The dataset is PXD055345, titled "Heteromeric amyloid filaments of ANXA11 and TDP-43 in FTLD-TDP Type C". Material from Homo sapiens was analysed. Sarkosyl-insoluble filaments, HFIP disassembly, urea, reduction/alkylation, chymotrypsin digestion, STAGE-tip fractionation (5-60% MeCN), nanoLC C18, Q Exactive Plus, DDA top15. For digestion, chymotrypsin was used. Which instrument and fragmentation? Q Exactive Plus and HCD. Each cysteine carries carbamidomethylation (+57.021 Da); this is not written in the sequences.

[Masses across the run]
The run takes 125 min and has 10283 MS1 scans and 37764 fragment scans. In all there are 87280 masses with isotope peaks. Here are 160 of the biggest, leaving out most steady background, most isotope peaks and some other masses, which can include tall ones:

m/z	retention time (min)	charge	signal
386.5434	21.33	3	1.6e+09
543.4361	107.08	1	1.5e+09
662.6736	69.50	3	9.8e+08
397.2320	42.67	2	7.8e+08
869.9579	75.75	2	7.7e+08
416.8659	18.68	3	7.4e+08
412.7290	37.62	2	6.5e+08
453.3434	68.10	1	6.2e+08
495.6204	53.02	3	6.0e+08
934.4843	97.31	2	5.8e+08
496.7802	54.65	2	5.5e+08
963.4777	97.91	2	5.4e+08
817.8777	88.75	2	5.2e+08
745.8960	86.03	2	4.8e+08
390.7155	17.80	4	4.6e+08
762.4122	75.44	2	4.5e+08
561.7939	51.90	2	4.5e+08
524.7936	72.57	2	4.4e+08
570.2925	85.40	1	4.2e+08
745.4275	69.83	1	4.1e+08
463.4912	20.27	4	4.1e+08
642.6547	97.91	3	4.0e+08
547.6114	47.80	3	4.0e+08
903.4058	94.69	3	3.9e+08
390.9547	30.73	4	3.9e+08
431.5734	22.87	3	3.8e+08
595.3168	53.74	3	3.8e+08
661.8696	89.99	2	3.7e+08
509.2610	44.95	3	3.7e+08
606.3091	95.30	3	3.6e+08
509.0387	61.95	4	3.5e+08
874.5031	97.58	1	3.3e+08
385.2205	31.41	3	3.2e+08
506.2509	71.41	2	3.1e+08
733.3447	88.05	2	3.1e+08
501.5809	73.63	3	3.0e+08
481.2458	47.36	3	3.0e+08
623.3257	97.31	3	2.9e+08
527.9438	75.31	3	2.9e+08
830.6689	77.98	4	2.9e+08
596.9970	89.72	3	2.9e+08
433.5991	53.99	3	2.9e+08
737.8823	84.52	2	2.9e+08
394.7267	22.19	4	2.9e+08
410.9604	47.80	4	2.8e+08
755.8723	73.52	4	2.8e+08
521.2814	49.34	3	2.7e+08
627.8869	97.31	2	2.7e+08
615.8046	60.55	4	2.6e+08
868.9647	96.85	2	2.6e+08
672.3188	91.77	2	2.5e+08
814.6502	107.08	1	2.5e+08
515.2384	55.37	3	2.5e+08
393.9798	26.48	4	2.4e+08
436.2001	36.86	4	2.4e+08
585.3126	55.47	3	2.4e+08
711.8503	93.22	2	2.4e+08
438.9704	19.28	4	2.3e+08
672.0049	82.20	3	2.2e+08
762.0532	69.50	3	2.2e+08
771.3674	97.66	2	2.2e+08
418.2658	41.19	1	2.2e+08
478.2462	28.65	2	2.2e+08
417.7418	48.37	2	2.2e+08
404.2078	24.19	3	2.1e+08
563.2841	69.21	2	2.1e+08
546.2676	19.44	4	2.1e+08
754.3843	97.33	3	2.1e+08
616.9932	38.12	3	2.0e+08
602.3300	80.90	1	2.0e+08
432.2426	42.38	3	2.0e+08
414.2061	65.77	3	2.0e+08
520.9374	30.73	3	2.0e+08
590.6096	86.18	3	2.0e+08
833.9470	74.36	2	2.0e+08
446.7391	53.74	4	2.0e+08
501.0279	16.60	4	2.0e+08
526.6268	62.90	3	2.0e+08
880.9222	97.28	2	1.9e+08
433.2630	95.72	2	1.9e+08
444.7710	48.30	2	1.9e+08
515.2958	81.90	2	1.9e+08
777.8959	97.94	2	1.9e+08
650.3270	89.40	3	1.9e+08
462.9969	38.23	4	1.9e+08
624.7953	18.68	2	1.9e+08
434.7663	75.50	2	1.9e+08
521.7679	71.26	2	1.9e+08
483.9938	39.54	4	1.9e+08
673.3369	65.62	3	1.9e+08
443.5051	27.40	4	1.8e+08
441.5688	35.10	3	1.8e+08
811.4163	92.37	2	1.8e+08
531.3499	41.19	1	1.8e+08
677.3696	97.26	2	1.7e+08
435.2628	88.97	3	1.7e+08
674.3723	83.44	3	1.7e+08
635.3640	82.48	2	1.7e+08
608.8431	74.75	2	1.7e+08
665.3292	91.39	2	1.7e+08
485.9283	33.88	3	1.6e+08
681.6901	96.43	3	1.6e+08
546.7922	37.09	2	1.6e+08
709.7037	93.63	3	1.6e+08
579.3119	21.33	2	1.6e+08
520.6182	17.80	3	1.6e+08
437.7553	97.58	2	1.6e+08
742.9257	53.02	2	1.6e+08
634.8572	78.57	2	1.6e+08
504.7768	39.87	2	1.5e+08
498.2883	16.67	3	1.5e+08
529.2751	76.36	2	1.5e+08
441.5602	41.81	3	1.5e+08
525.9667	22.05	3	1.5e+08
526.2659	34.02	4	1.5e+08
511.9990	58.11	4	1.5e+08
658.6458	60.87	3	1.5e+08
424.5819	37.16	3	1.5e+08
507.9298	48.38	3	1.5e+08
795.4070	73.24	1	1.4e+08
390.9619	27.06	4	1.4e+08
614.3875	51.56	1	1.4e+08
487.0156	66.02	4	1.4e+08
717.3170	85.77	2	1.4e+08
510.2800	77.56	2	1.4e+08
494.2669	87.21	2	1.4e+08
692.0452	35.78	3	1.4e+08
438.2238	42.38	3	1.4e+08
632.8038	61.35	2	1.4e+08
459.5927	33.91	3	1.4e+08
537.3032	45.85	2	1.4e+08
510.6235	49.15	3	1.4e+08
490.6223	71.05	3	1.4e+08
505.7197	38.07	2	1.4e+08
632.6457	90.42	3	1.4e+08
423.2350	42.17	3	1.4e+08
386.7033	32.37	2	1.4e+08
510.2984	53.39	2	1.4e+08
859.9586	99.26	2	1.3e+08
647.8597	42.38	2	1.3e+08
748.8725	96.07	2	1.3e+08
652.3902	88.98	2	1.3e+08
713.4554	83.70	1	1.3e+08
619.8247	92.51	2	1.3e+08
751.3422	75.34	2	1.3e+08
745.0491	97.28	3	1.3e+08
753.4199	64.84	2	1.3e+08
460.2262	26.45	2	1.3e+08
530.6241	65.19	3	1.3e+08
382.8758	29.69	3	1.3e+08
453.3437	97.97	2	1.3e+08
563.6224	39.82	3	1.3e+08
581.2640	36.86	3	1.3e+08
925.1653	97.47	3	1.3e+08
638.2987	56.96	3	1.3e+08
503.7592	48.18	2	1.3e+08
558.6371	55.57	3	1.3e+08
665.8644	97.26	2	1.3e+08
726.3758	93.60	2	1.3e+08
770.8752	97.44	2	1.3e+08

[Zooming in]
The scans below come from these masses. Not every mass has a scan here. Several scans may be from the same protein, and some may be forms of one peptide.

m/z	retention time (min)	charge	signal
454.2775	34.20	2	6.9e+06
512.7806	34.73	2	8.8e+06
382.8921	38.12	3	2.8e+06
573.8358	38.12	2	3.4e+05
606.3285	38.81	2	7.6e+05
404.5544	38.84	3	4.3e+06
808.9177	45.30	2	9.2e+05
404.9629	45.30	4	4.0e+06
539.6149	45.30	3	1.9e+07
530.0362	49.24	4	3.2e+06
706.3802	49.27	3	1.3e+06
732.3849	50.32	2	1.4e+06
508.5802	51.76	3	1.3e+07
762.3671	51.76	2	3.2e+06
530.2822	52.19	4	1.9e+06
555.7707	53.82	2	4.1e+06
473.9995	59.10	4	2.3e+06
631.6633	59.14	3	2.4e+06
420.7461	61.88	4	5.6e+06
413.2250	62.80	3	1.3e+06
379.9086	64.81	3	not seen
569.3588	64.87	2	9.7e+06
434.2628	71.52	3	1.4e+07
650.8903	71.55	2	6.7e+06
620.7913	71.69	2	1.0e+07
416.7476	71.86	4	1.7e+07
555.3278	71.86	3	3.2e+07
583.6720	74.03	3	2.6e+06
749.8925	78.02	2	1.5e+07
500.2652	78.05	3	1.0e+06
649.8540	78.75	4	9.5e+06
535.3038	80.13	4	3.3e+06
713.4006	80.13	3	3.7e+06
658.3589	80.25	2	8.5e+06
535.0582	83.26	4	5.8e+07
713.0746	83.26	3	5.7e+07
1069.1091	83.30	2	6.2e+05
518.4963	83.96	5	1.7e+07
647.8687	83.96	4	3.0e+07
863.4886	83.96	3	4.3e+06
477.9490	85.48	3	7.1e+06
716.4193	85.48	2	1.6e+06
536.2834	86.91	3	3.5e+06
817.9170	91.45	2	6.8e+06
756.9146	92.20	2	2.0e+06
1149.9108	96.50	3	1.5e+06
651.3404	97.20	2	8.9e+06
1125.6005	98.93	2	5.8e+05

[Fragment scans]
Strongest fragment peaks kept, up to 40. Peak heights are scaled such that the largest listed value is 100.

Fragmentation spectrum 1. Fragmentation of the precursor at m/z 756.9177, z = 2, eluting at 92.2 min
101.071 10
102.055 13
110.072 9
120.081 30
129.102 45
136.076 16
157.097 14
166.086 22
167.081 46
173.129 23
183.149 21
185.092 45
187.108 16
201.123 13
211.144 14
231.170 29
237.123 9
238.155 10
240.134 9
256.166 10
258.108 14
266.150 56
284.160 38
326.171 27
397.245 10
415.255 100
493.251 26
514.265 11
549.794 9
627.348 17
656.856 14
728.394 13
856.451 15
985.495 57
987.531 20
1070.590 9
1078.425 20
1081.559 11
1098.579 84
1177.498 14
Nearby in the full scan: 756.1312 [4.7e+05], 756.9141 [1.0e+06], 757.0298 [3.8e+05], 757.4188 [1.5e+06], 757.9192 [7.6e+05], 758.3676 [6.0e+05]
Fragment annotation:
- y2, 231.170
- y4, 415.255
- b5, 514.265
- b6, 627.348
- b7, 728.394
- b8, 856.451
- b9, 985.495
- b9 2+, 493.251
- b10, 1098.579
- b10 2+, 549.794
- y4-H2O, 397.245
- b2-NH3, 240.134
- b10-NH3, 1081.559
- a10, 1070.590
- internal-PS-CO, 157.097
- internal-PS-H2O, 167.081
- internal-LP-CO, 183.149
- internal-PS, 185.092
- internal-SV, 187.108
- internal-LP, 211.144
- internal-QE, 258.108
- internal-PSV-H2O, 266.150
- internal-PSV, 284.160
- Imm-Q, 101.071
- Imm-E, 102.055
Peptide candidates:
#1 KQAADLTQELPSVL (99%)
From: Beta-1,3-glucosyltransferase (B3GLCT, Q6Y288)

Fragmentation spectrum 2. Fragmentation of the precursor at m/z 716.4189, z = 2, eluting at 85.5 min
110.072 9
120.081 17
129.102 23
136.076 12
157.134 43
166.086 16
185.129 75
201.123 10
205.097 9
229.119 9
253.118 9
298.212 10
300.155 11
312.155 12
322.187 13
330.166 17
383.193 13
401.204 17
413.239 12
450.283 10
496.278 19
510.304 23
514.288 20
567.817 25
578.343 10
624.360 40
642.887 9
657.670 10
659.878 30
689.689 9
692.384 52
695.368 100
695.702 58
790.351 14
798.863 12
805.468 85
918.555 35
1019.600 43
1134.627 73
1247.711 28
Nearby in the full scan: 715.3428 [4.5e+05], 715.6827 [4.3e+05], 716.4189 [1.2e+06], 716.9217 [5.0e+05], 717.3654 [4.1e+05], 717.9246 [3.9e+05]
Fragment annotation:
- y1, 166.086
- y2, 322.187
- y3, 450.283
- y4, 578.343
- y5, 692.384
- y6, 805.468
- y7, 918.555
- y8, 1019.600
- y8 2+, 510.304
- y9, 1134.627
- y9 2+, 567.817
- y10, 1247.711
- y10 2+, 624.360
- y11 2+, 659.878
- b2, 185.129
- b3, 298.212
- b4, 413.239
- b5, 514.288
- b5-H2O, 496.278
- a2, 157.134
- internal-ID-CO, 201.123
- internal-ID, 229.119
- internal-AID, 300.155
- internal-IDT-H2O, 312.155
- internal-IDT, 330.166
- internal-AIDT, 401.204
- Imm-F, 120.081
Peptide candidates:
#1 IAIDTIINQKRF (99%)
From: ATP synthase F(1) complex subunit alpha, mitochondrial (ATP5F1A, P25705)

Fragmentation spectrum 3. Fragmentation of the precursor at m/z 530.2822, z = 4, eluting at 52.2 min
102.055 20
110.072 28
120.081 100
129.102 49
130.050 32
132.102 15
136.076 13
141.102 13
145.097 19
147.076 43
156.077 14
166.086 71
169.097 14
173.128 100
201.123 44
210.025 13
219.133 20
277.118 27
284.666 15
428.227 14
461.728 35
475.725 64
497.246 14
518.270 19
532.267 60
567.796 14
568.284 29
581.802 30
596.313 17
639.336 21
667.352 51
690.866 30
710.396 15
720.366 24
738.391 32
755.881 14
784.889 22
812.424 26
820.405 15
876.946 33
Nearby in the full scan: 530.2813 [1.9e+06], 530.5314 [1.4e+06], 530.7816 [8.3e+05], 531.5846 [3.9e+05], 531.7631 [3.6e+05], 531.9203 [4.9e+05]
Fragment annotation:
- y1, 132.102
- y2, 219.133
- y13 2+, 690.866
- b4, 428.227
- b6, 596.313
- b7, 667.352
- b8, 738.391
- y2-H2O, 201.123
- a2, 129.102
- a8, 710.396
- Imm-H, 110.072
Peptide candidates:
#1 VGRDPAAAPATGNRN[Deamidated]THLVSL (45%)
#2 VGRDPAAAPATGN[Deamidated]RNTHLVSL (35%)
From: 2-oxoglutarate dehydrogenase-like, mitochondrial (OGDHL, Q9ULD0), if the peptide is right

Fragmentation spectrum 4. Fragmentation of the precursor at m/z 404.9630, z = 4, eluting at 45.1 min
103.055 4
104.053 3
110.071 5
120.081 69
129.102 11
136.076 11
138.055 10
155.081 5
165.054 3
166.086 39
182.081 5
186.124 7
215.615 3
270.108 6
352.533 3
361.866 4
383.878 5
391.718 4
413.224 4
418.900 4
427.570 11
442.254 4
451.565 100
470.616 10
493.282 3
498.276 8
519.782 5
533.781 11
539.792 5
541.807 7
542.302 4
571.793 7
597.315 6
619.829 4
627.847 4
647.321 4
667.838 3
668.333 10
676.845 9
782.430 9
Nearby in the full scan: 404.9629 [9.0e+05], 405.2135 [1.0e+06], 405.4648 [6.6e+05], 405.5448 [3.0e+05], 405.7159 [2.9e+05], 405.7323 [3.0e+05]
Fragment annotation:
- y1, 166.086
- b9 2+, 542.302
- b9 3+, 361.866
- b11 3+, 413.224
- b12 2+, 676.845
- b12 3+, 451.565
- b9-NH3 2+, 533.781
- b12-H2O 2+, 667.838
- b12-NH3 2+, 668.333
- internal-PG, 155.081
- internal-PGD, 270.108
- Imm-F, 120.081
- Imm-Y, 136.076
Peptide candidates:
#1 RRPPGREAYPGDVF (85%)
From: ATP synthase F(1) complex subunit alpha, mitochondrial (ATP5F1A, P25705)

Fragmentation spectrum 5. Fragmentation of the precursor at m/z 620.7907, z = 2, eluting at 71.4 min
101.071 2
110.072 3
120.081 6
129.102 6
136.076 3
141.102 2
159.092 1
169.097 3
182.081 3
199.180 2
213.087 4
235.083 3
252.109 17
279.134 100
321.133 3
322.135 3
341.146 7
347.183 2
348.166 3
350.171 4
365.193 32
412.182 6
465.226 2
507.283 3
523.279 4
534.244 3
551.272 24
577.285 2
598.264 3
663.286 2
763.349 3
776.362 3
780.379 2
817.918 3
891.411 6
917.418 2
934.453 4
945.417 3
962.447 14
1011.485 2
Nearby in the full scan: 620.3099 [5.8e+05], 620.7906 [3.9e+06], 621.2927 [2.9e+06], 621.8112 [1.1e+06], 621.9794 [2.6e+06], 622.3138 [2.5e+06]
Fragment annotation:
- y1, 182.081
- y2, 279.134
- y3, 350.171
- b2, 252.109
- b3, 365.193
- b4, 551.272
- b6, 763.349
- b7, 891.411
- b8, 962.447
- b2-NH3, 235.083
- b3-H2O, 347.183
- b3-NH3, 348.166
- b4-NH3, 534.244
- b8-NH3, 945.417
- a4, 523.279
- a8, 934.453
- internal-AP-CO, 141.102
- internal-AP, 169.097
- internal-PD, 213.087
- internal-PDQ, 341.146
- internal-PDQA, 412.182
- Imm-Q, 101.071
- Imm-H, 110.072
- Imm-Y, 136.076
- Imm-W, 159.092
Peptide candidates:
#1 NHLWPDQAPY (99%)
From: 2-oxoglutarate dehydrogenase-like, mitochondrial (OGDHL, Q9ULD0)

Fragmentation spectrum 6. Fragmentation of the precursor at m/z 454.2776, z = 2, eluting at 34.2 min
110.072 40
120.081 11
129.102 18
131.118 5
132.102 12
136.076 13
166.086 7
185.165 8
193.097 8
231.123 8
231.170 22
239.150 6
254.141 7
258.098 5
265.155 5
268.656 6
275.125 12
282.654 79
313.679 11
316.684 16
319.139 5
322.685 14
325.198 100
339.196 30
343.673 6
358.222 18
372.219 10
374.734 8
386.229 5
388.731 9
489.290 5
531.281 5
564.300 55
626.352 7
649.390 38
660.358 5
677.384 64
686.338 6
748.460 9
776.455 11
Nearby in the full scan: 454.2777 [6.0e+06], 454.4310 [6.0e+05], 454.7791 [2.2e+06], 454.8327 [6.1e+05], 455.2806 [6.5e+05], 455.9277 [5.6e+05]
Fragment annotation:
- y1, 132.102
- y2, 231.170
- b4 2+, 254.141
- b5, 564.300
- b5 2+, 282.654
- b6, 677.384
- b6 2+, 339.196
- b7, 776.455
- b7 2+, 388.731
- b2-NH3, 239.150
- b6-NH3, 660.358
- a6, 649.390
- a7, 748.460
- Imm-H, 110.072
Peptide candidates:
#1 VRHNGIVL (75%)
From: 2-oxoglutarate dehydrogenase-like, mitochondrial (OGDHL, Q9ULD0), if the peptide is right

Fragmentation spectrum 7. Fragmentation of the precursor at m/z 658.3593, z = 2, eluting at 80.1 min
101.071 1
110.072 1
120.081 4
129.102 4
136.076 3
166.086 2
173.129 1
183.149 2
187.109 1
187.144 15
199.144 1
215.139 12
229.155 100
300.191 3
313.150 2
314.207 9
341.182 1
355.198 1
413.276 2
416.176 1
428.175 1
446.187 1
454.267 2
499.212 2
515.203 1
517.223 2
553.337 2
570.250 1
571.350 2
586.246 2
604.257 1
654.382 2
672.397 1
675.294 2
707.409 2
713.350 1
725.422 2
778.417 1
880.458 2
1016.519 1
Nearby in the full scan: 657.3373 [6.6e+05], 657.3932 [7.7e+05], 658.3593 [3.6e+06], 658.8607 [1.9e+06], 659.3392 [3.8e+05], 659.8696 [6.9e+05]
Fragment annotation:
- y2, 229.155
- y3, 300.191
- b2, 215.139
- b3, 314.207
- b4, 413.276
- b6, 571.350
- b7, 672.397
- b11, 1016.519
- b6-H2O, 553.337
- b7-H2O, 654.382
- b8-H2O, 725.422
- a2, 187.144
- internal-VS, 187.109
- internal-VV, 199.144
Peptide candidates:
#1 TIVVSATASDAAPL (99%)
From: ATP synthase F(1) complex subunit alpha, mitochondrial (ATP5F1A, P25705)

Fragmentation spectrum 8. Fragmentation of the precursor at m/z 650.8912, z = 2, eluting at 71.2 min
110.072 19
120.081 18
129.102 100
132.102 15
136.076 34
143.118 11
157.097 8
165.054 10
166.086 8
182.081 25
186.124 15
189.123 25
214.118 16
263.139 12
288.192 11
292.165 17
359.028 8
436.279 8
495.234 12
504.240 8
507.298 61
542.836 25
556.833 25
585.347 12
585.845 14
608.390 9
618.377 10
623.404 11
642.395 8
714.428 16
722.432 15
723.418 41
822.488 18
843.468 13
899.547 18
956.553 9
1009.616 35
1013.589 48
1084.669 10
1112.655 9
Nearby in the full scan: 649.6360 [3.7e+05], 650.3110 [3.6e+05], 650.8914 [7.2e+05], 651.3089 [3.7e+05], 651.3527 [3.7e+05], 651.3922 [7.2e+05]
Fragment annotation:
- y1, 132.102
- y2, 189.123
- y3, 288.192
- y10, 1009.616
- b2, 292.165
- b5, 618.377
- b8, 899.547
- b9, 1013.589
- b9 2+, 507.298
- b10, 1112.655
- b10 2+, 556.833
- b11 2+, 585.347
- y8-NH3, 822.488
- a10, 1084.669
- internal-VG-CO, 129.102
- internal-VG, 157.097
- internal-KG, 186.124
- internal-NV, 214.118
- Imm-Y, 136.076
- b11 2+ 13C, 585.845
Peptide candidates:
#1 YKGIRPAINVGL (99%)
From: ATP synthase F(1) complex subunit alpha, mitochondrial (ATP5F1A, P25705)

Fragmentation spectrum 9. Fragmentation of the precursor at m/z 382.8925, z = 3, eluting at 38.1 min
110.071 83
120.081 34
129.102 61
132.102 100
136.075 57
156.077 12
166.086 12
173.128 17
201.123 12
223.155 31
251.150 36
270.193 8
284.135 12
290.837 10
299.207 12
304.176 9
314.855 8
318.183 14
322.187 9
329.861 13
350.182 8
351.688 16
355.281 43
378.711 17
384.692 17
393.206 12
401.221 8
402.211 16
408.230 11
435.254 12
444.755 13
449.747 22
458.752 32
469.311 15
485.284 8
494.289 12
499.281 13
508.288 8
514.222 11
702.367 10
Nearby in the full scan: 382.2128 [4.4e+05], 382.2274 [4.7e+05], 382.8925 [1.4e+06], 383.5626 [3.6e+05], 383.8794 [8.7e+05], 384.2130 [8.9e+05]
Fragment annotation:
- y1, 132.102
- b2, 251.150
- b3, 322.187
- b6, 702.367
- b6 2+, 351.688
- b7 2+, 408.230
- b8 2+, 458.752
- b9 2+, 508.288
- b3-H2O, 304.176
- b8-H2O 2+, 449.747
- b9-H2O 2+, 499.281
- a2, 223.155
- internal-TV-CO, 173.128
- internal-TV, 201.123
- Imm-H, 110.071
Peptide candidates:
#1 HLAHKDLTVL (99%)
From: Geranylgeranyl transferase type-2 subunit alpha (RABGGTA, Q92696)

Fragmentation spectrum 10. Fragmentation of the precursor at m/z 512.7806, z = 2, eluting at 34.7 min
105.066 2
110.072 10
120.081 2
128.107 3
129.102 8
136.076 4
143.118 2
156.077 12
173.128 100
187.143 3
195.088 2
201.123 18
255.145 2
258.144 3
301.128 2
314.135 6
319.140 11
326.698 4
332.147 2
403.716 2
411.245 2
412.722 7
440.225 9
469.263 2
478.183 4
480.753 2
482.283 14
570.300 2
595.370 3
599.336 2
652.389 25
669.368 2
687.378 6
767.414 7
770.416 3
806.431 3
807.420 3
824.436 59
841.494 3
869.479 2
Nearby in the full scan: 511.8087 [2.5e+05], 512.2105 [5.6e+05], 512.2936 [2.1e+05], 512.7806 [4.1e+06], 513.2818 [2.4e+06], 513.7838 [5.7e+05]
Fragment annotation:
- y1, 156.077
- y2, 255.145
- y3, 411.245
- y4, 482.283
- y5, 595.370
- y6, 652.389
- y6 2+, 326.698
- y7, 767.414
- y8, 824.436
- y8 2+, 412.722
- y9 2+, 469.263
- b2, 201.123
- b3, 258.144
- b8, 770.416
- b9, 869.479
- y8-H2O, 806.431
- y8-H2O 2+, 403.716
- a2, 173.128
- a9, 841.494
- Imm-H, 110.072
Peptide candidates:
#1 SIGDGIARVH (99%)
From: ATP synthase F(1) complex subunit alpha, mitochondrial (ATP5F1A, P25705)

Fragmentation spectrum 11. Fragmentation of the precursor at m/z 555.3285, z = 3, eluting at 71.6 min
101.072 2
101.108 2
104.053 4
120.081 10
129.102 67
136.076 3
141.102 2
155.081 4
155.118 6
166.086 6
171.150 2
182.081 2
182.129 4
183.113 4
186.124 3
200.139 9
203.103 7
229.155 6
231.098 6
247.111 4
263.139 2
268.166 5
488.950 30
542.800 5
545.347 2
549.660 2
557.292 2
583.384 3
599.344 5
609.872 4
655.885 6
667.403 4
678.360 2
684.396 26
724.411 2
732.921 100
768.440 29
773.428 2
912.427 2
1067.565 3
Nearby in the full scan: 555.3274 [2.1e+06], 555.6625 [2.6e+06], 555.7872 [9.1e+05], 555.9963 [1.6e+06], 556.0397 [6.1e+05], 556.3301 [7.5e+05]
Fragment annotation:
- y2, 247.111
- y9 2+, 542.800
- y10 2+, 599.344
- y11 2+, 655.885
- y12 2+, 684.396
- y13 2+, 732.921
- y13 3+, 488.950
- y14 2+, 768.440
- b2, 200.139
- y9-NH3, 1067.565
- y13-NH3 2+, 724.411
- b2-H2O, 182.129
- b2-NH3, 183.113
- a1, 101.108
- internal-PG, 155.081
- internal-PGI, 268.166
- Imm-M, 104.053
Peptide candidates:
#1 KAPGIIPRISVREPM (99%)
From: ATP synthase F(1) complex subunit alpha, mitochondrial (ATP5F1A, P25705)

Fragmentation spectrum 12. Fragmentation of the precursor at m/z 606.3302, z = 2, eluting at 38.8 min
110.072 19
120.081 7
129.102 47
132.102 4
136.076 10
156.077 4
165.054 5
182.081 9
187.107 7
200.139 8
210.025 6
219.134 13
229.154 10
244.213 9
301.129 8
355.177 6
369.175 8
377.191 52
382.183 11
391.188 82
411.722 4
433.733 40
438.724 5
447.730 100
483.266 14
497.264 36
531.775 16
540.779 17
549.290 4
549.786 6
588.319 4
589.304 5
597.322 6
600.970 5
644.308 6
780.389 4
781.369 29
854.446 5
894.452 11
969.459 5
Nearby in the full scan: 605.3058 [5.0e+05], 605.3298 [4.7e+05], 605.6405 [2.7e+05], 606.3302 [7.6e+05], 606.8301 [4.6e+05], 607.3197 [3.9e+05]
Fragment annotation:
- y1, 132.102
- y2, 219.134
- b6, 644.308
- b7, 781.369
- b7 2+, 391.188
- b8, 894.452
- b8 2+, 447.730
- b9 2+, 497.264
- b10 2+, 540.779
- b7-H2O 2+, 382.183
- b8-H2O 2+, 438.724
- b10-H2O 2+, 531.775
- precursor-H2O 2+, 597.322
- internal-VS, 187.107
- Imm-H, 110.072
Peptide candidates:
#1 TGNRNTHLVSL (99%)
From: 2-oxoglutarate dehydrogenase-like, mitochondrial (OGDHL, Q9ULD0)

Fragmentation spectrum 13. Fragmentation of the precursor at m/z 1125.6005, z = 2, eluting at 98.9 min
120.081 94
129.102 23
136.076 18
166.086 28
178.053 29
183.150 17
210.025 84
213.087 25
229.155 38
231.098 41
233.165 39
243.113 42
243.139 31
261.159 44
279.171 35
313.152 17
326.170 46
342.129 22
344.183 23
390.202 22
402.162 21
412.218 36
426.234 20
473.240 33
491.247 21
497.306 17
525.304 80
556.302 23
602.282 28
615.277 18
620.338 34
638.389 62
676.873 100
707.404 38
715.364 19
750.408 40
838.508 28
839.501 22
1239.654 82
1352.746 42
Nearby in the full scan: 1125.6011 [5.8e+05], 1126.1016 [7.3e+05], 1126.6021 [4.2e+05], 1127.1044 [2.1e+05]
Fragment annotation:
- y1, 166.086
- y2, 279.171
- b4, 426.234
- b5, 525.304
- b6, 638.389
- b8, 838.508
- b12, 1239.654
- b13, 1352.746
- y2-H2O, 261.159
- y3-H2O, 390.202
- y4-H2O, 491.247
- b7-H2O, 707.404
- a2, 183.150
- a5, 497.306
- internal-PTN, 313.152
- internal-LET-H2O, 326.170
- internal-LET, 344.183
- internal-TDGQ, 402.162
- internal-PTNV, 412.218
- Imm-F, 120.081
Peptide candidates:
#1 IPTNVISITDGQIFLETELF (90%)
From: ATP synthase F(1) complex subunit alpha, mitochondrial (ATP5F1A, P25705)

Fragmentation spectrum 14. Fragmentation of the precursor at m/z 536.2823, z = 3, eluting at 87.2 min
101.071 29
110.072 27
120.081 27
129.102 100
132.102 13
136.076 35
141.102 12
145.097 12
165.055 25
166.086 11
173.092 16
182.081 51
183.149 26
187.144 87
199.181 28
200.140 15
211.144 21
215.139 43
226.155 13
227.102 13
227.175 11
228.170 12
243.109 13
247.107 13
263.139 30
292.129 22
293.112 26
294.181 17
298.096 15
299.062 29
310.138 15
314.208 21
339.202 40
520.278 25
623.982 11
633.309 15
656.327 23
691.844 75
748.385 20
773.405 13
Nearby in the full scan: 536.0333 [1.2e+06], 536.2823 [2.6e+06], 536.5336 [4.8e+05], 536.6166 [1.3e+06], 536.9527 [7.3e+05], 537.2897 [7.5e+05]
Relative to scan 7, the neutral mass is about 291.12 Da heavier. The peaks in common include scan 7's b2 and b3. Moved by the same mass: that scan's y2 to 520.278 (y4 here).
Fragment annotation:
- y1, 182.081
- y2, 310.138
- y4, 520.278
- b2, 215.139
- b3, 314.208
- y2-H2O, 292.129
- y2-NH3, 293.112
- a2, 187.144
- internal-PLQ, 339.202
- Imm-Q, 101.071
- Imm-Y, 136.076
Peptide candidates:
#1 TIVVSATASDAAPLQY (90%)
From: ATP synthase F(1) complex subunit alpha, mitochondrial (ATP5F1A, P25705)

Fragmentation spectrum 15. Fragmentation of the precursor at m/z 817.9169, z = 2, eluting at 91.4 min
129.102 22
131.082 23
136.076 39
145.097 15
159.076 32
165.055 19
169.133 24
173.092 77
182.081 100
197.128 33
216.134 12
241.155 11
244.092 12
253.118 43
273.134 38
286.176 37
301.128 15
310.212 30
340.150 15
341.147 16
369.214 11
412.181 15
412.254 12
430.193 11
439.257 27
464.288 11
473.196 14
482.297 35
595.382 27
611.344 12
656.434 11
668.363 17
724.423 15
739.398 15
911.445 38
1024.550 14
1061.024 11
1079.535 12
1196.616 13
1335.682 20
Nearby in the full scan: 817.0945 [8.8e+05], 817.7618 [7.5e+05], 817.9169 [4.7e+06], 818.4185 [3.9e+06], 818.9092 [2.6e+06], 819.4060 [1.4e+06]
Fragment annotation:
- y1, 182.081
- y2, 253.118
- y3, 340.150
- b2, 173.092
- b3, 286.176
- b5, 482.297
- b6, 595.382
- b7, 724.423
- b12, 1196.616
- b5-H2O, 464.288
- a2, 145.097
- internal-SA-CO, 131.082
- internal-SA, 159.076
- internal-PV-CO, 169.133
- internal-PV, 197.128
- internal-AGD, 244.092
- internal-LPV, 310.212
- internal-ETQA, 430.193
- internal-PVIE, 439.257
- internal-PVIETQ, 668.363
- Imm-Y, 136.076
Peptide candidates:
#1 TALPVIETQAGDVSAY (99%)
From: ATP synthase F(1) complex subunit alpha, mitochondrial (ATP5F1A, P25705)

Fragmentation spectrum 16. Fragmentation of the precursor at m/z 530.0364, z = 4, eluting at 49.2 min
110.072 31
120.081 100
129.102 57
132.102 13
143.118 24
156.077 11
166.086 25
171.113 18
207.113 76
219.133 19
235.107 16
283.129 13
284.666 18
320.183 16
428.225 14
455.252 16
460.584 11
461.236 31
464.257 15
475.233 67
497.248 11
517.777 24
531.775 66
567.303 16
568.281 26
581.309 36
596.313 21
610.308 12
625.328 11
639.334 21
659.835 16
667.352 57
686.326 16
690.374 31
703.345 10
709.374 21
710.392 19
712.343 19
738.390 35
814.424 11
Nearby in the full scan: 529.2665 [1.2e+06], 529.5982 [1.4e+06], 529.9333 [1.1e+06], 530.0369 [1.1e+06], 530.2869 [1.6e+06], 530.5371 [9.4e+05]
Fragment annotation:
- y1, 132.102
- y2, 219.133
- y13 2+, 690.374
- y13 3+, 460.584
- b4, 428.225
- b6, 596.313
- b7, 667.352
- b8, 738.390
- a2, 129.102
- a8, 710.392
- Imm-H, 110.072
Peptide candidates:
#1 VGRDPAAAPATGNRNTHLVSL (90%)
From: 2-oxoglutarate dehydrogenase-like, mitochondrial (OGDHL, Q9ULD0)

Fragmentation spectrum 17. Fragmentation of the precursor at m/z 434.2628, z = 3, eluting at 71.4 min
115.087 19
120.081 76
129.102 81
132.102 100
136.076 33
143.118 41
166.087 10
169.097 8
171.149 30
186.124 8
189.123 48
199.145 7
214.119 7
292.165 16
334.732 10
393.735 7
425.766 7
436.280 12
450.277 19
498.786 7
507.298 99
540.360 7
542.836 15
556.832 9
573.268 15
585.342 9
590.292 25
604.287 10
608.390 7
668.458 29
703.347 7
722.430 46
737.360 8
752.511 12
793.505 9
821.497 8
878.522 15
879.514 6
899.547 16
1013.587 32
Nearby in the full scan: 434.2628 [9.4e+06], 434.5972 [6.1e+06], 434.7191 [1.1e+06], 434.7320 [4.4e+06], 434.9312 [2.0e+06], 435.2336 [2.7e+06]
Same neutral mass as scan 8, in a different charge state and at about the same time. Shared peaks include scan 8's b2, b8, b9, b9 2+, b10 2+, b11 2+, y1 and y2.
Fragment annotation:
- y1, 132.102
- y2, 189.123
- b2, 292.165
- b7 2+, 393.735
- b8, 899.547
- b8 2+, 450.277
- b9, 1013.587
- b9 2+, 507.298
- b10 2+, 556.832
- b11 2+, 585.342
- b9-NH3 2+, 498.786
- internal-PA, 169.097
- internal-KG, 186.124
- internal-NV, 214.119
- Imm-Y, 136.076
Peptide candidates:
#1 YKGIRPAINVGL (99%)
From: ATP synthase F(1) complex subunit alpha, mitochondrial (ATP5F1A, P25705)

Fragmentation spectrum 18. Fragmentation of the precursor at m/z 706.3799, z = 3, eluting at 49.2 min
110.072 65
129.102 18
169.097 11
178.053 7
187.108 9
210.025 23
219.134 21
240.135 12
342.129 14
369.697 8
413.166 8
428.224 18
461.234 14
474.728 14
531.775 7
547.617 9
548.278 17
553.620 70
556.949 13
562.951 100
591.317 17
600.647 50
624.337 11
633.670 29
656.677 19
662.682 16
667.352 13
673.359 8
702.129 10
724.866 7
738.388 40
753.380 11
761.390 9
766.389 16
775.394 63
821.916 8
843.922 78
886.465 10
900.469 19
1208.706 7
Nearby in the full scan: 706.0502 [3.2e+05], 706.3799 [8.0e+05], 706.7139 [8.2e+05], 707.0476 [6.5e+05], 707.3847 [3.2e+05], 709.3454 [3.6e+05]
The same neutral mass as scan 16, in a different charge state and at about the same time. Recurring here: that scan's b4, b7, b8 and y2.
Fragment annotation:
- y2, 219.134
- y20 3+, 673.359
- b4, 428.224
- b7, 667.352
- b8, 738.388
- b8 2+, 369.697
- b15 2+, 724.866
- b16 2+, 775.394
- b17 2+, 843.922
- b18 2+, 900.469
- b16-H2O 2+, 766.389
- a2, 129.102
- internal-PA, 169.097
- internal-VS, 187.108
- internal-PAA, 240.135
- Imm-H, 110.072
Peptide candidates:
#1 VGRDPAAAPATGNRNTHLVSL (90%)
From: 2-oxoglutarate dehydrogenase-like, mitochondrial (OGDHL, Q9ULD0)

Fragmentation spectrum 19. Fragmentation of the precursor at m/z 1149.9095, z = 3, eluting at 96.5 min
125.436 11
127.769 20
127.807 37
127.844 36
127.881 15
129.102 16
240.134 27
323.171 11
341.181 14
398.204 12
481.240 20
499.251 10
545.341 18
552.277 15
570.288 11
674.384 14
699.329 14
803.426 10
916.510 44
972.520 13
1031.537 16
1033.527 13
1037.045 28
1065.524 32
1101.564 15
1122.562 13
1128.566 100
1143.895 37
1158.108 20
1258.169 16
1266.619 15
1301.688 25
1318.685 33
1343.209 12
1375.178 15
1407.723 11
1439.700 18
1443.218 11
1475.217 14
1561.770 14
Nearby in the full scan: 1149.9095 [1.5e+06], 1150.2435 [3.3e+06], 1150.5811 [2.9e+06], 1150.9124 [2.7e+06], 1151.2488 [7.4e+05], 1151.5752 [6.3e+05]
Fragment annotation:
- y5, 545.341
- y6, 674.384
- y7, 803.426
- y8, 916.510
- y9, 1031.537
- y12, 1318.685
- y15, 1561.770
- y18 2+, 972.520
- y19 2+, 1037.045
- y20 2+, 1101.564
- y21 2+, 1158.108
- y23 2+, 1258.169
- y24 2+, 1301.688
- b2, 240.134
- b3, 341.181
- b4, 398.204
- b5, 499.251
- b6, 570.288
- b7, 699.329
- b20 2+, 1065.524
- b24 2+, 1266.619
- b3-H2O, 323.171
- b5-H2O, 481.240
- b6-H2O, 552.277
Peptide candidates:
#1 [Gln->pyro-Glu]-QKTGTAEM[Oxidation]SSILEERILGADTSVDLEETGRVL (99%)
From: ATP synthase F(1) complex subunit alpha, mitochondrial (ATP5F1A, P25705)

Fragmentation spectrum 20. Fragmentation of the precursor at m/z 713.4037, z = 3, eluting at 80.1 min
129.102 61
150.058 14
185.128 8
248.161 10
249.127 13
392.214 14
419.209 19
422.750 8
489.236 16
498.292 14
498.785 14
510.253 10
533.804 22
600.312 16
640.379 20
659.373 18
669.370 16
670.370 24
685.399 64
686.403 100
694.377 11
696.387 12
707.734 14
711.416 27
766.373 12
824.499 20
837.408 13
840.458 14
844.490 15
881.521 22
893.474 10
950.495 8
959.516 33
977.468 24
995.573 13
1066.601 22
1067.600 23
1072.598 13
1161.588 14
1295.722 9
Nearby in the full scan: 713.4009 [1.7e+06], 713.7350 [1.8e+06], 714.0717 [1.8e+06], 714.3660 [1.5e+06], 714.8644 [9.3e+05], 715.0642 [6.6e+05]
Fragment annotation:
- y2, 248.161
- y4, 392.214
- y7, 659.373
- y9, 844.490
- y9 2+, 422.750
- y10, 959.516
- y11, 1072.598
- b6, 640.379
- b7, 711.416
- b8, 824.499
- b9, 881.521
- b10, 995.573
- b11, 1066.601
- b11 2+, 533.804
- precursor-NH3 3+, 707.734
- b11 13C, 1067.600
Peptide candidates:
#1 LGRVVDALGNAIDGKGPIGSKT (99%)
From: ATP synthase F(1) complex subunit alpha, mitochondrial (ATP5F1A, P25705)

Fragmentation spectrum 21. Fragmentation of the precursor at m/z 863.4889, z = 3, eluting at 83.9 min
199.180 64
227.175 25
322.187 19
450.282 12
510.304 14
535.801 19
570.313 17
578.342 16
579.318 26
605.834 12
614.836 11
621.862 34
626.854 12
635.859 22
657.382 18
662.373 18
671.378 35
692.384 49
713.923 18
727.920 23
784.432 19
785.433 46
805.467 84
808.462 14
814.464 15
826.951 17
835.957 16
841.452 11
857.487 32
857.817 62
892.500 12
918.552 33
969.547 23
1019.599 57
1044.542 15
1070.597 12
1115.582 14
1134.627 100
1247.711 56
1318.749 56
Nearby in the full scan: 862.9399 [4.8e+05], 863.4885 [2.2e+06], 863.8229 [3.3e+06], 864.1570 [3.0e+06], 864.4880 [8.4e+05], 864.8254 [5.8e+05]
Against scan 2, the neutral mass is about 1156.62 Da heavier. Shared peaks include scan 2's y4, y5, y6, y7, y8, y8 2+, y9 and y10.
Fragment annotation:
- y2, 322.187
- y3, 450.282
- y4, 578.342
- y5, 692.384
- y6, 805.467
- y7, 918.552
- y8, 1019.599
- y8 2+, 510.304
- y9, 1134.627
- y10, 1247.711
- y11, 1318.749
- b2, 227.175
- b7, 784.432
- b8, 841.452
- b9, 969.547
- b10, 1070.597
- b10 2+, 535.801
- b11 2+, 579.318
- b12 2+, 635.859
- b13 2+, 671.378
- b14 2+, 727.920
- b15 2+, 785.433
- b16 2+, 835.957
- b17 2+, 892.500
- b11-H2O 2+, 570.313
- b12-H2O 2+, 626.854
- b13-H2O 2+, 662.373
- b16-H2O 2+, 826.951
- a2, 199.180
- precursor-H2O 3+, 857.487
- precursor-NH3 3+, 857.817
Peptide candidates:
#1 IIGDRQTGKTSIAIDTIINQKRF (99%)
From: ATP synthase F(1) complex subunit alpha, mitochondrial (ATP5F1A, P25705)

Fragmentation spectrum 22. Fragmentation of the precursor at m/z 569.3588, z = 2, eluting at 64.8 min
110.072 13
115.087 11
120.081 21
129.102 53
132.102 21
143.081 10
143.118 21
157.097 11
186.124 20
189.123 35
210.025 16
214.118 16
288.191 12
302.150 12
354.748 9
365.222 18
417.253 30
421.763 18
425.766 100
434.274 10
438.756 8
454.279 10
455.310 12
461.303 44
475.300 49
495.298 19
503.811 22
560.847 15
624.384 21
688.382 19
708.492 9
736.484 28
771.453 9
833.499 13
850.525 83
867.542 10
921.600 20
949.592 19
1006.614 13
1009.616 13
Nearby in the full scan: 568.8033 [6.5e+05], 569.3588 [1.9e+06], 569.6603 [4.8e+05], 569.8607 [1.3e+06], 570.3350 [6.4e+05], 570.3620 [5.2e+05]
Relative to scan 17, the neutral mass is about 163.06 Da lighter. Recurring here: that scan's y1 and y2. Shifted by that mass, divided by the ion's charge: scan 17's b8 to 736.484 (b7 here), b9 to 850.525 (b8 here), b9 2+ to 425.766 (b8 2+ here), b10 2+ to 475.300 (b9 2+ here), b11 2+ to 503.811 (b10 2+ here).
Fragment annotation:
- y1, 132.102
- y2, 189.123
- y3, 288.191
- y10, 1009.616
- b2, 186.124
- b4, 455.310
- b7, 736.484
- b8, 850.525
- b8 2+, 425.766
- b9, 949.592
- b9 2+, 475.300
- b10, 1006.614
- b10 2+, 503.811
- b8-NH3, 833.499
- b8-NH3 2+, 417.253
- b10-NH3 2+, 495.298
- a7, 708.492
- a9, 921.600
- precursor-NH3 2+, 560.847
- internal-VG-CO, 129.102
- internal-VG, 157.097
- internal-NV, 214.118
Peptide candidates:
#1 KGIRPAINVGL (99%)
From: ATP synthase F(1) complex subunit alpha, mitochondrial (ATP5F1A, P25705)

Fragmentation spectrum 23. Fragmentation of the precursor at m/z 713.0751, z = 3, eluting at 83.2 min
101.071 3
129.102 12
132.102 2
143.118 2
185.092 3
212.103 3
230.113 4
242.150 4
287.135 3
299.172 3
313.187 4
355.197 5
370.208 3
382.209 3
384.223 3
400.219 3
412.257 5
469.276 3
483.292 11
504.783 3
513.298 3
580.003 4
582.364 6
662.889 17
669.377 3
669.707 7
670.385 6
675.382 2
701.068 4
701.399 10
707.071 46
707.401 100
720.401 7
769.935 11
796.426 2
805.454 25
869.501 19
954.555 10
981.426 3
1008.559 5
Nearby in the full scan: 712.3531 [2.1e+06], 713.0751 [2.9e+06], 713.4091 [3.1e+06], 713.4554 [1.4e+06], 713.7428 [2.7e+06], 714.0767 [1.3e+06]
Fragment annotation:
- y1, 132.102
- y9 2+, 513.298
- y12 2+, 662.889
- y13 2+, 720.401
- y14 2+, 769.935
- y15 2+, 805.454
- y16 2+, 869.501
- y18 2+, 954.555
- y19 3+, 670.385
- b2, 230.113
- b3, 287.135
- b4, 400.219
- y9-NH3, 1008.559
- y9-NH3 2+, 504.783
- b2-H2O, 212.103
- b4-H2O, 382.209
- b8-NH3, 796.426
- a1, 101.071
- precursor-H2O 3+, 707.071
- precursor-NH3 3+, 707.401
Peptide candidates:
#1 QTGIKAVDSLVPIGRGQREL (90%)
From: ATP synthase F(1) complex subunit alpha, mitochondrial (ATP5F1A, P25705)

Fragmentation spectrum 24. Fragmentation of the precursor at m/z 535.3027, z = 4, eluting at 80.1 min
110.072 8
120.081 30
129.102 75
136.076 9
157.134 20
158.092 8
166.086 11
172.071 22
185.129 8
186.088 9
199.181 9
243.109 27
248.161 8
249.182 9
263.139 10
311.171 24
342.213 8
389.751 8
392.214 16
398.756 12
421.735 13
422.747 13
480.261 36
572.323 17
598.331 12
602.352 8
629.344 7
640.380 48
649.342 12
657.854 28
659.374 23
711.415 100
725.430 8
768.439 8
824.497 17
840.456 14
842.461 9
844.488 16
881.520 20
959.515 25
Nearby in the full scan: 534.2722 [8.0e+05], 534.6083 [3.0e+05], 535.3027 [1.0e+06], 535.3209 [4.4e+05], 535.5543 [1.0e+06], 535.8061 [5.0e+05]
The same neutral mass as scan 20, in a different charge state and at about the same time. Shared peaks include scan 20's b8, b9, y2, y4, y7, y9, y9 2+ and y10.
Fragment annotation:
- y2, 248.161
- y4, 392.214
- y6, 602.352
- y7, 659.374
- y9, 844.488
- y9 2+, 422.747
- y10, 959.515
- y10 2+, 480.261
- y12 2+, 572.323
- y13 2+, 629.344
- y14 2+, 657.854
- b6, 640.380
- b7, 711.415
- b8, 824.497
- b9, 881.520
- y14-NH3 2+, 649.342
- internal-AL-CO, 157.134
- internal-NA-CO, 158.092
- internal-GN, 172.071
- internal-AL, 185.129
- internal-NA, 186.088
- internal-GNA, 243.109
Peptide candidates:
#1 LGRVVDALGNAIDGKGPIGSKT (99%)
From: ATP synthase F(1) complex subunit alpha, mitochondrial (ATP5F1A, P25705)

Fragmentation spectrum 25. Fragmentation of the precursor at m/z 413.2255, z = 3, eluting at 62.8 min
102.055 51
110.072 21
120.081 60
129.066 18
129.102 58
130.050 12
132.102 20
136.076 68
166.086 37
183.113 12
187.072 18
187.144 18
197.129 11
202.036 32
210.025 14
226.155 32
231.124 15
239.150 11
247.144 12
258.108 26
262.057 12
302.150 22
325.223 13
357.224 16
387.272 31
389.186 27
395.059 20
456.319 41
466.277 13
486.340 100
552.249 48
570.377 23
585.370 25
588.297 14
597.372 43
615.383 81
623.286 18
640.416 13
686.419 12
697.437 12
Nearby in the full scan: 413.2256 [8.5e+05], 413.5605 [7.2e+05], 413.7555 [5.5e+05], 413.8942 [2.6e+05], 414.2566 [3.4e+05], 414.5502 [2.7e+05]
Fragment annotation:
- y1, 132.102
- y3, 387.272
- y4, 486.340
- y5, 615.383
- y6, 686.419
- b3, 389.186
- b4, 552.249
- b5, 623.286
- y5-H2O, 597.372
- Imm-E, 102.055
- Imm-Y, 136.076
Peptide candidates:
#1 KMEYAEVRVL (99%)
From: Geranylgeranyl transferase type-2 subunit alpha (RABGGTA, Q92696)

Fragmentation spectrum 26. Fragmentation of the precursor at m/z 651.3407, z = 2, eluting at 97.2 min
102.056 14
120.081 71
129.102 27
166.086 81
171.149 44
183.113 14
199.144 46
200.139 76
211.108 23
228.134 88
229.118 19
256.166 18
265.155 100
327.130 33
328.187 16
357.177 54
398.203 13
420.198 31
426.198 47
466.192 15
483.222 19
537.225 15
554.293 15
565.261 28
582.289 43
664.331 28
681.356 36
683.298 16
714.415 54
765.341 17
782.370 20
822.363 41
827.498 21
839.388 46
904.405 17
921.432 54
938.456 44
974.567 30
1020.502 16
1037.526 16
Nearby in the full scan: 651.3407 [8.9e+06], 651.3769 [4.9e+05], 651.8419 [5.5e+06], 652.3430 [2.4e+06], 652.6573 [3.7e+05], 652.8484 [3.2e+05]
Fragment annotation:
- y1, 166.086
- y2, 265.155
- b2, 228.134
- b3, 357.177
- b6, 683.298
- b7, 782.370
- b8, 839.388
- b9, 938.456
- b10, 1037.526
- b2-NH3, 211.108
- b7-NH3, 765.341
- b8-NH3, 822.363
- b9-NH3, 921.432
- b10-NH3, 1020.502
- a2, 200.139
- internal-VV-CO, 171.149
- internal-VV, 199.144
- internal-VGV, 256.166
- internal-PDN, 327.130
- internal-PDNV, 426.198
- internal-PDNVG, 483.222
- internal-PDNVGV, 582.289
- Imm-E, 102.056
- Imm-F, 120.081
Peptide candidates:
#1 NLEPDNVGVVVF (99%)
From: ATP synthase F(1) complex subunit alpha, mitochondrial (ATP5F1A, P25705)

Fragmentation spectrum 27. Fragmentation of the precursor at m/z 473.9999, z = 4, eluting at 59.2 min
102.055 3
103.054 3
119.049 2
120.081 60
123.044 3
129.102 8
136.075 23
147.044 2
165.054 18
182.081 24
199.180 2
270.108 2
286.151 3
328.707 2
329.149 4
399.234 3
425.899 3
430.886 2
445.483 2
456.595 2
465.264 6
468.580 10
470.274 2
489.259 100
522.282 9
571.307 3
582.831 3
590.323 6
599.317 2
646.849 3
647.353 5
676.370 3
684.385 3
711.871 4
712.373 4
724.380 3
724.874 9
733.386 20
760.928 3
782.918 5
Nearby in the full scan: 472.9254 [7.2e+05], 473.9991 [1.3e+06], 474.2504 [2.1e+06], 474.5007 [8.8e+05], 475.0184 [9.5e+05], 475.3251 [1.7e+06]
Fragment annotation:
- y1, 182.081
- y2, 329.149
- b13 2+, 733.386
- b13 3+, 489.259
- b14 2+, 782.918
- b14 3+, 522.282
- b15 3+, 571.307
- b10-NH3 2+, 590.323
- b13-H2O 2+, 724.380
- b13-NH3 2+, 724.874
- internal-PGD, 270.108
- internal-RE, 286.151
- Imm-E, 102.055
- Imm-F, 120.081
- Imm-Y, 136.075
Peptide candidates:
#1 LRRPPGREAYPGDVFY (90%)
From: ATP synthase F(1) complex subunit alpha, mitochondrial (ATP5F1A, P25705)

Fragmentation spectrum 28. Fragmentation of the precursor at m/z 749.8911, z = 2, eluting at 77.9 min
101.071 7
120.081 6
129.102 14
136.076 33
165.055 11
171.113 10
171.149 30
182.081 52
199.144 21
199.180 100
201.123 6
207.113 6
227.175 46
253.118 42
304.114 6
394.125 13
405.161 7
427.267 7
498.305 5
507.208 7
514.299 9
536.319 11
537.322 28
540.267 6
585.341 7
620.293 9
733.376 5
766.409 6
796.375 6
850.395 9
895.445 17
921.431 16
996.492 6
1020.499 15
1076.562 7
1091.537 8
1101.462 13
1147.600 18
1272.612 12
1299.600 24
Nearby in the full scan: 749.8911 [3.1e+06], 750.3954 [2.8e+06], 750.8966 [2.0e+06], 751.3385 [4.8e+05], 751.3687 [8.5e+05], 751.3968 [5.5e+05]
Fragment annotation:
- y1, 182.081
- y2, 253.118
- y7, 766.409
- y11, 1272.612
- b2, 227.175
- b5, 620.293
- b6, 733.376
- b9, 1076.562
- b10, 1147.600
- y10-H2O, 1091.537
- a2, 199.180
- internal-AV, 171.113
- internal-LS, 201.123
- internal-YDD, 394.125
- internal-KQAV, 427.267
- internal-IYDD, 507.208
- Imm-Q, 101.071
- Imm-Y, 136.076
Peptide candidates:
#1 IIYDDLSKQAVAY (99%)
From: ATP synthase F(1) complex subunit alpha, mitochondrial (ATP5F1A, P25705)

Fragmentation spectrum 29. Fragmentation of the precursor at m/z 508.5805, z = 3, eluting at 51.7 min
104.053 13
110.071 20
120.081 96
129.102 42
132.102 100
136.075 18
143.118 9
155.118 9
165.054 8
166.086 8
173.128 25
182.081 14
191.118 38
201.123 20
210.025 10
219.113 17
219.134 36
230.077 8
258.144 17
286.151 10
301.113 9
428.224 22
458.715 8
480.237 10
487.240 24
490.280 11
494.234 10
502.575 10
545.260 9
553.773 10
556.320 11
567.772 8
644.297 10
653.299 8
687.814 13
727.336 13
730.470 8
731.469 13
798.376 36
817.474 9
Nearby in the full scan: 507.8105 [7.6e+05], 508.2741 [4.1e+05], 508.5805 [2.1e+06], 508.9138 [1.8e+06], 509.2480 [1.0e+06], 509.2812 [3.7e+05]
Fragment annotation:
- y1, 132.102
- y2, 219.134
- b2, 286.151
- b4, 428.224
- b5, 556.320
- b8 2+, 458.715
- b9 2+, 494.234
- b10 2+, 567.772
- b13 2+, 653.299
- y2-H2O, 201.123
- y3-H2O, 258.144
- b13-H2O 2+, 644.297
- b14-H2O 2+, 687.814
- precursor-H2O 3+, 502.575
- internal-AF-CO, 191.118
- internal-AF, 219.113
- internal-ND, 230.077
- internal-NDA, 301.113
- Imm-M, 104.053
- Imm-F, 120.081
Peptide candidates:
#1 ERAAKMNDAFGGGSL (99%)
From: ATP synthase F(1) complex subunit alpha, mitochondrial (ATP5F1A, P25705)

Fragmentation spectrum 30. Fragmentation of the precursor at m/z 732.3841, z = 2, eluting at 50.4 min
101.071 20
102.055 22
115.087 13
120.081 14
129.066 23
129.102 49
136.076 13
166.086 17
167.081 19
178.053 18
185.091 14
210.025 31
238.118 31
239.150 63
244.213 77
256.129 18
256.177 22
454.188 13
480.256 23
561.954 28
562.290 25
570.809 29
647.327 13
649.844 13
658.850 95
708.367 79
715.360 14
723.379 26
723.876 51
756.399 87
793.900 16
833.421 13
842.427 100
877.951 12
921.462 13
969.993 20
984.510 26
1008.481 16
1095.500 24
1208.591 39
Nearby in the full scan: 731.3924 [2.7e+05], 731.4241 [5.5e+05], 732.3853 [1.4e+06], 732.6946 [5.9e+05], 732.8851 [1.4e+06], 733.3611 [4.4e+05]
Fragment annotation:
- y1, 166.086
- y4, 480.256
- y6, 708.367
- y9, 1008.481
- y10, 1095.500
- y11, 1208.591
- b2, 256.177
- b7, 756.399
- b9, 984.510
- b10 2+, 570.809
- b12 2+, 649.844
- b2-NH3, 239.150
- b10-NH3 2+, 562.290
- precursor-H2O 2+, 723.379
- precursor-NH3 2+, 723.876
- Imm-Q, 101.071
- Imm-E, 102.055
- Imm-F, 120.081
Peptide candidates:
#1 VRLSGQDVERGTF (99%)
From: 2-oxoglutarate dehydrogenase-like, mitochondrial (OGDHL, Q9ULD0)

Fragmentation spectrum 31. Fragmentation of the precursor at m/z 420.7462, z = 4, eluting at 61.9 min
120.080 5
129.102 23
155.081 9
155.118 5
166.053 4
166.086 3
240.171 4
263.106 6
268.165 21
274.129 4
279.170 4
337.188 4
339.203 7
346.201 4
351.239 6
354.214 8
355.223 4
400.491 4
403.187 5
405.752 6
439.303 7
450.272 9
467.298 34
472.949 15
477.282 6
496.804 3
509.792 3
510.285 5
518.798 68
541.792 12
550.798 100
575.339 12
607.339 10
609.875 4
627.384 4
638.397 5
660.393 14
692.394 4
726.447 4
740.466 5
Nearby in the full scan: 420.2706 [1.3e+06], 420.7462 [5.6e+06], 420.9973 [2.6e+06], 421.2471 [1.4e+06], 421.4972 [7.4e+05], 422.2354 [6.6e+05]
Compared with scan 11, the neutral mass is about 15.99 Da heavier. Moved by the same mass, divided by the ion's charge: scan 11's y2 to 263.106, y9 2+ to 550.798, y10 2+ to 607.339, y12 2+ to 692.394.
Fragment annotation:
- y1, 166.053
- y2, 263.106
- y9 2+, 550.798
- y10 2+, 607.339
- y12 2+, 692.394
- b4, 354.214
- b5, 467.298
- y9-CH4SO 2+, 518.798
- y9-H2O 2+, 541.792
- y10-CH4SO 2+, 575.339
- y12-CH4SO 2+, 660.393
- b4-NH3, 337.188
- b5-NH3, 450.272
- a5, 439.303
- internal-PG, 155.081
- internal-PGI, 268.165
- internal-APGI, 339.203
Peptide candidates:
#1 KAPGIIPRISVREPM[Oxidation] (90%)
From: ATP synthase F(1) complex subunit alpha, mitochondrial (ATP5F1A, P25705)

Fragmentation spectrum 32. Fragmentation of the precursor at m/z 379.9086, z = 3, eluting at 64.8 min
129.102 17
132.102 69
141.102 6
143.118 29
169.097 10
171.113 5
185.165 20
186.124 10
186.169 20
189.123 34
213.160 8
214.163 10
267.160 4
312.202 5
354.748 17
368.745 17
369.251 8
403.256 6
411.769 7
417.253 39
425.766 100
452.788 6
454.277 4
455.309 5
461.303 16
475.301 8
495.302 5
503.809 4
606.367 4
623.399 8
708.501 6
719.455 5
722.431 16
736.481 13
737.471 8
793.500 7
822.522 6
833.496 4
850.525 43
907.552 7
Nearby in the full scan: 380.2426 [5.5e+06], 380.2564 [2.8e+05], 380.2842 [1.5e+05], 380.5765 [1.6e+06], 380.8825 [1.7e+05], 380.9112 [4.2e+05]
The same neutral mass as scan 22, at another charge and at about the same time. Recurring here: scan 22's b4, b7, b8, b8 2+, b9 2+, b10 2+, y1 and y2.
Fragment annotation:
- y1, 132.102
- y2, 189.123
- b2, 186.124
- b4, 455.309
- b6, 623.399
- b6 2+, 312.202
- b7, 736.481
- b7 2+, 368.745
- b8, 850.525
- b8 2+, 425.766
- b9 2+, 475.301
- b10 2+, 503.809
- y2-H2O, 171.113
- b2-NH3, 169.097
- b3-H2O 2+, 141.102
- b6-NH3, 606.367
- b7-NH3, 719.455
- b8-NH3, 833.496
- b8-NH3 2+, 417.253
- b10-NH3 2+, 495.302
Peptide candidates:
#1 KGIRPAINVGL (99%)
From: ATP synthase F(1) complex subunit alpha, mitochondrial (ATP5F1A, P25705)

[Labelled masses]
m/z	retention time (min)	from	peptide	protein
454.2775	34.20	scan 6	VRHNGIVL (uncertain)	OGDHL, if the peptide is right
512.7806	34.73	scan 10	SIGDGIARVH	ATP5F1A
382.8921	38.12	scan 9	HLAHKDLTVL	RABGGTA
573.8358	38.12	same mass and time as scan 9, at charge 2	HLAHKDLTVL	RABGGTA
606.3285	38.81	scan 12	TGNRNTHLVSL	OGDHL
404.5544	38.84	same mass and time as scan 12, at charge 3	TGNRNTHLVSL	OGDHL
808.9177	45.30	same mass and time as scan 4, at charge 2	RRPPGREAYPGDVF	ATP5F1A
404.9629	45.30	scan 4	RRPPGREAYPGDVF	ATP5F1A
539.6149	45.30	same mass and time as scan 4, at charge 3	RRPPGREAYPGDVF	ATP5F1A
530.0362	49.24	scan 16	VGRDPAAAPATGNRNTHLVSL	OGDHL
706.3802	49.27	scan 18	VGRDPAAAPATGNRNTHLVSL	OGDHL
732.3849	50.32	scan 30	VRLSGQDVERGTF	OGDHL
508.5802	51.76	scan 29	ERAAKMNDAFGGGSL	ATP5F1A
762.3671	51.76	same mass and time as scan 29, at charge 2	ERAAKMNDAFGGGSL	ATP5F1A
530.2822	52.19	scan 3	VGRDPAAAPATGNRN[Deamidated]THLVSL (only a guess)	OGDHL, if the peptide is right
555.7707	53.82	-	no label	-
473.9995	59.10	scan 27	LRRPPGREAYPGDVFY	ATP5F1A
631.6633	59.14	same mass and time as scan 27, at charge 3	LRRPPGREAYPGDVFY	ATP5F1A
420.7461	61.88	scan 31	KAPGIIPRISVREPM[Oxidation]	ATP5F1A
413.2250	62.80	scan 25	KMEYAEVRVL	RABGGTA
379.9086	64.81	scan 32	KGIRPAINVGL	ATP5F1A
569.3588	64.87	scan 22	KGIRPAINVGL	ATP5F1A
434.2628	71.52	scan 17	YKGIRPAINVGL	ATP5F1A
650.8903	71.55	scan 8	YKGIRPAINVGL	ATP5F1A
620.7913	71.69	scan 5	NHLWPDQAPY	OGDHL
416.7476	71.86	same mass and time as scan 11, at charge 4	KAPGIIPRISVREPM	ATP5F1A
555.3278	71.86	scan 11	KAPGIIPRISVREPM	ATP5F1A
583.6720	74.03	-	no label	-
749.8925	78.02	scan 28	IIYDDLSKQAVAY	ATP5F1A
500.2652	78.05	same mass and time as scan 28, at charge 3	IIYDDLSKQAVAY	ATP5F1A
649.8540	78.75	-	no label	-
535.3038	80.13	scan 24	LGRVVDALGNAIDGKGPIGSKT	ATP5F1A
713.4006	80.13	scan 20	LGRVVDALGNAIDGKGPIGSKT	ATP5F1A
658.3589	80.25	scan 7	TIVVSATASDAAPL	ATP5F1A
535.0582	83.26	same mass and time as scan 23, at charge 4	QTGIKAVDSLVPIGRGQREL	ATP5F1A
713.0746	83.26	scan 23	QTGIKAVDSLVPIGRGQREL	ATP5F1A
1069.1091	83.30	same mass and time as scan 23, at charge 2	QTGIKAVDSLVPIGRGQREL	ATP5F1A
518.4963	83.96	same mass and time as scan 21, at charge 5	IIGDRQTGKTSIAIDTIINQKRF	ATP5F1A
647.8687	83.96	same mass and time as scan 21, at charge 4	IIGDRQTGKTSIAIDTIINQKRF	ATP5F1A
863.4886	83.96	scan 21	IIGDRQTGKTSIAIDTIINQKRF	ATP5F1A
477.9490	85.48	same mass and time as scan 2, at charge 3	IAIDTIINQKRF	ATP5F1A
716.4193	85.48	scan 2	IAIDTIINQKRF	ATP5F1A
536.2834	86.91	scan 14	TIVVSATASDAAPLQY	ATP5F1A
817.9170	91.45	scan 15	TALPVIETQAGDVSAY	ATP5F1A
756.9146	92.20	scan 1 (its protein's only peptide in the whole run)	KQAADLTQELPSVL	B3GLCT (rests on one peptide)
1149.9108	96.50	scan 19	[Gln->pyro-Glu]-QKTGTAEM[Oxidation]SSILEERILGADTSVDLEETGRVL	ATP5F1A
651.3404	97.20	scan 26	NLEPDNVGVVVF	ATP5F1A
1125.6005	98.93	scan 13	IPTNVISITDGQIFLETELF	ATP5F1A

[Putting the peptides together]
- Scans 2, 4, 7, 8, 10, 11, 13, 14, 15, 17, 19, 20, 21, 22, 23, 24, 26, 27, 28, 29, 31 and 32: 18 peptides of ATP synthase F(1) complex subunit alpha, mitochondrial (ATP5F1A, P25705). These scans cover residues 44-85, 108-119, 147-168, 175-232, 272-287, 309-321, 328-343 and 350-412 of its 553 residues.
- Scans 5, 12, 16, 18 and 30: 4 peptides of 2-oxoglutarate dehydrogenase-like, mitochondrial (OGDHL, Q9ULD0). These scans cover residues 658-670, 691-700 and 972-992 of its 1010 residues. Scans 3 and 6 may belong here too.
- Scans 9 and 25: 2 peptides of Geranylgeranyl transferase type-2 subunit alpha (RABGGTA, Q92696). These scans cover residues 437-456 of its 567 residues.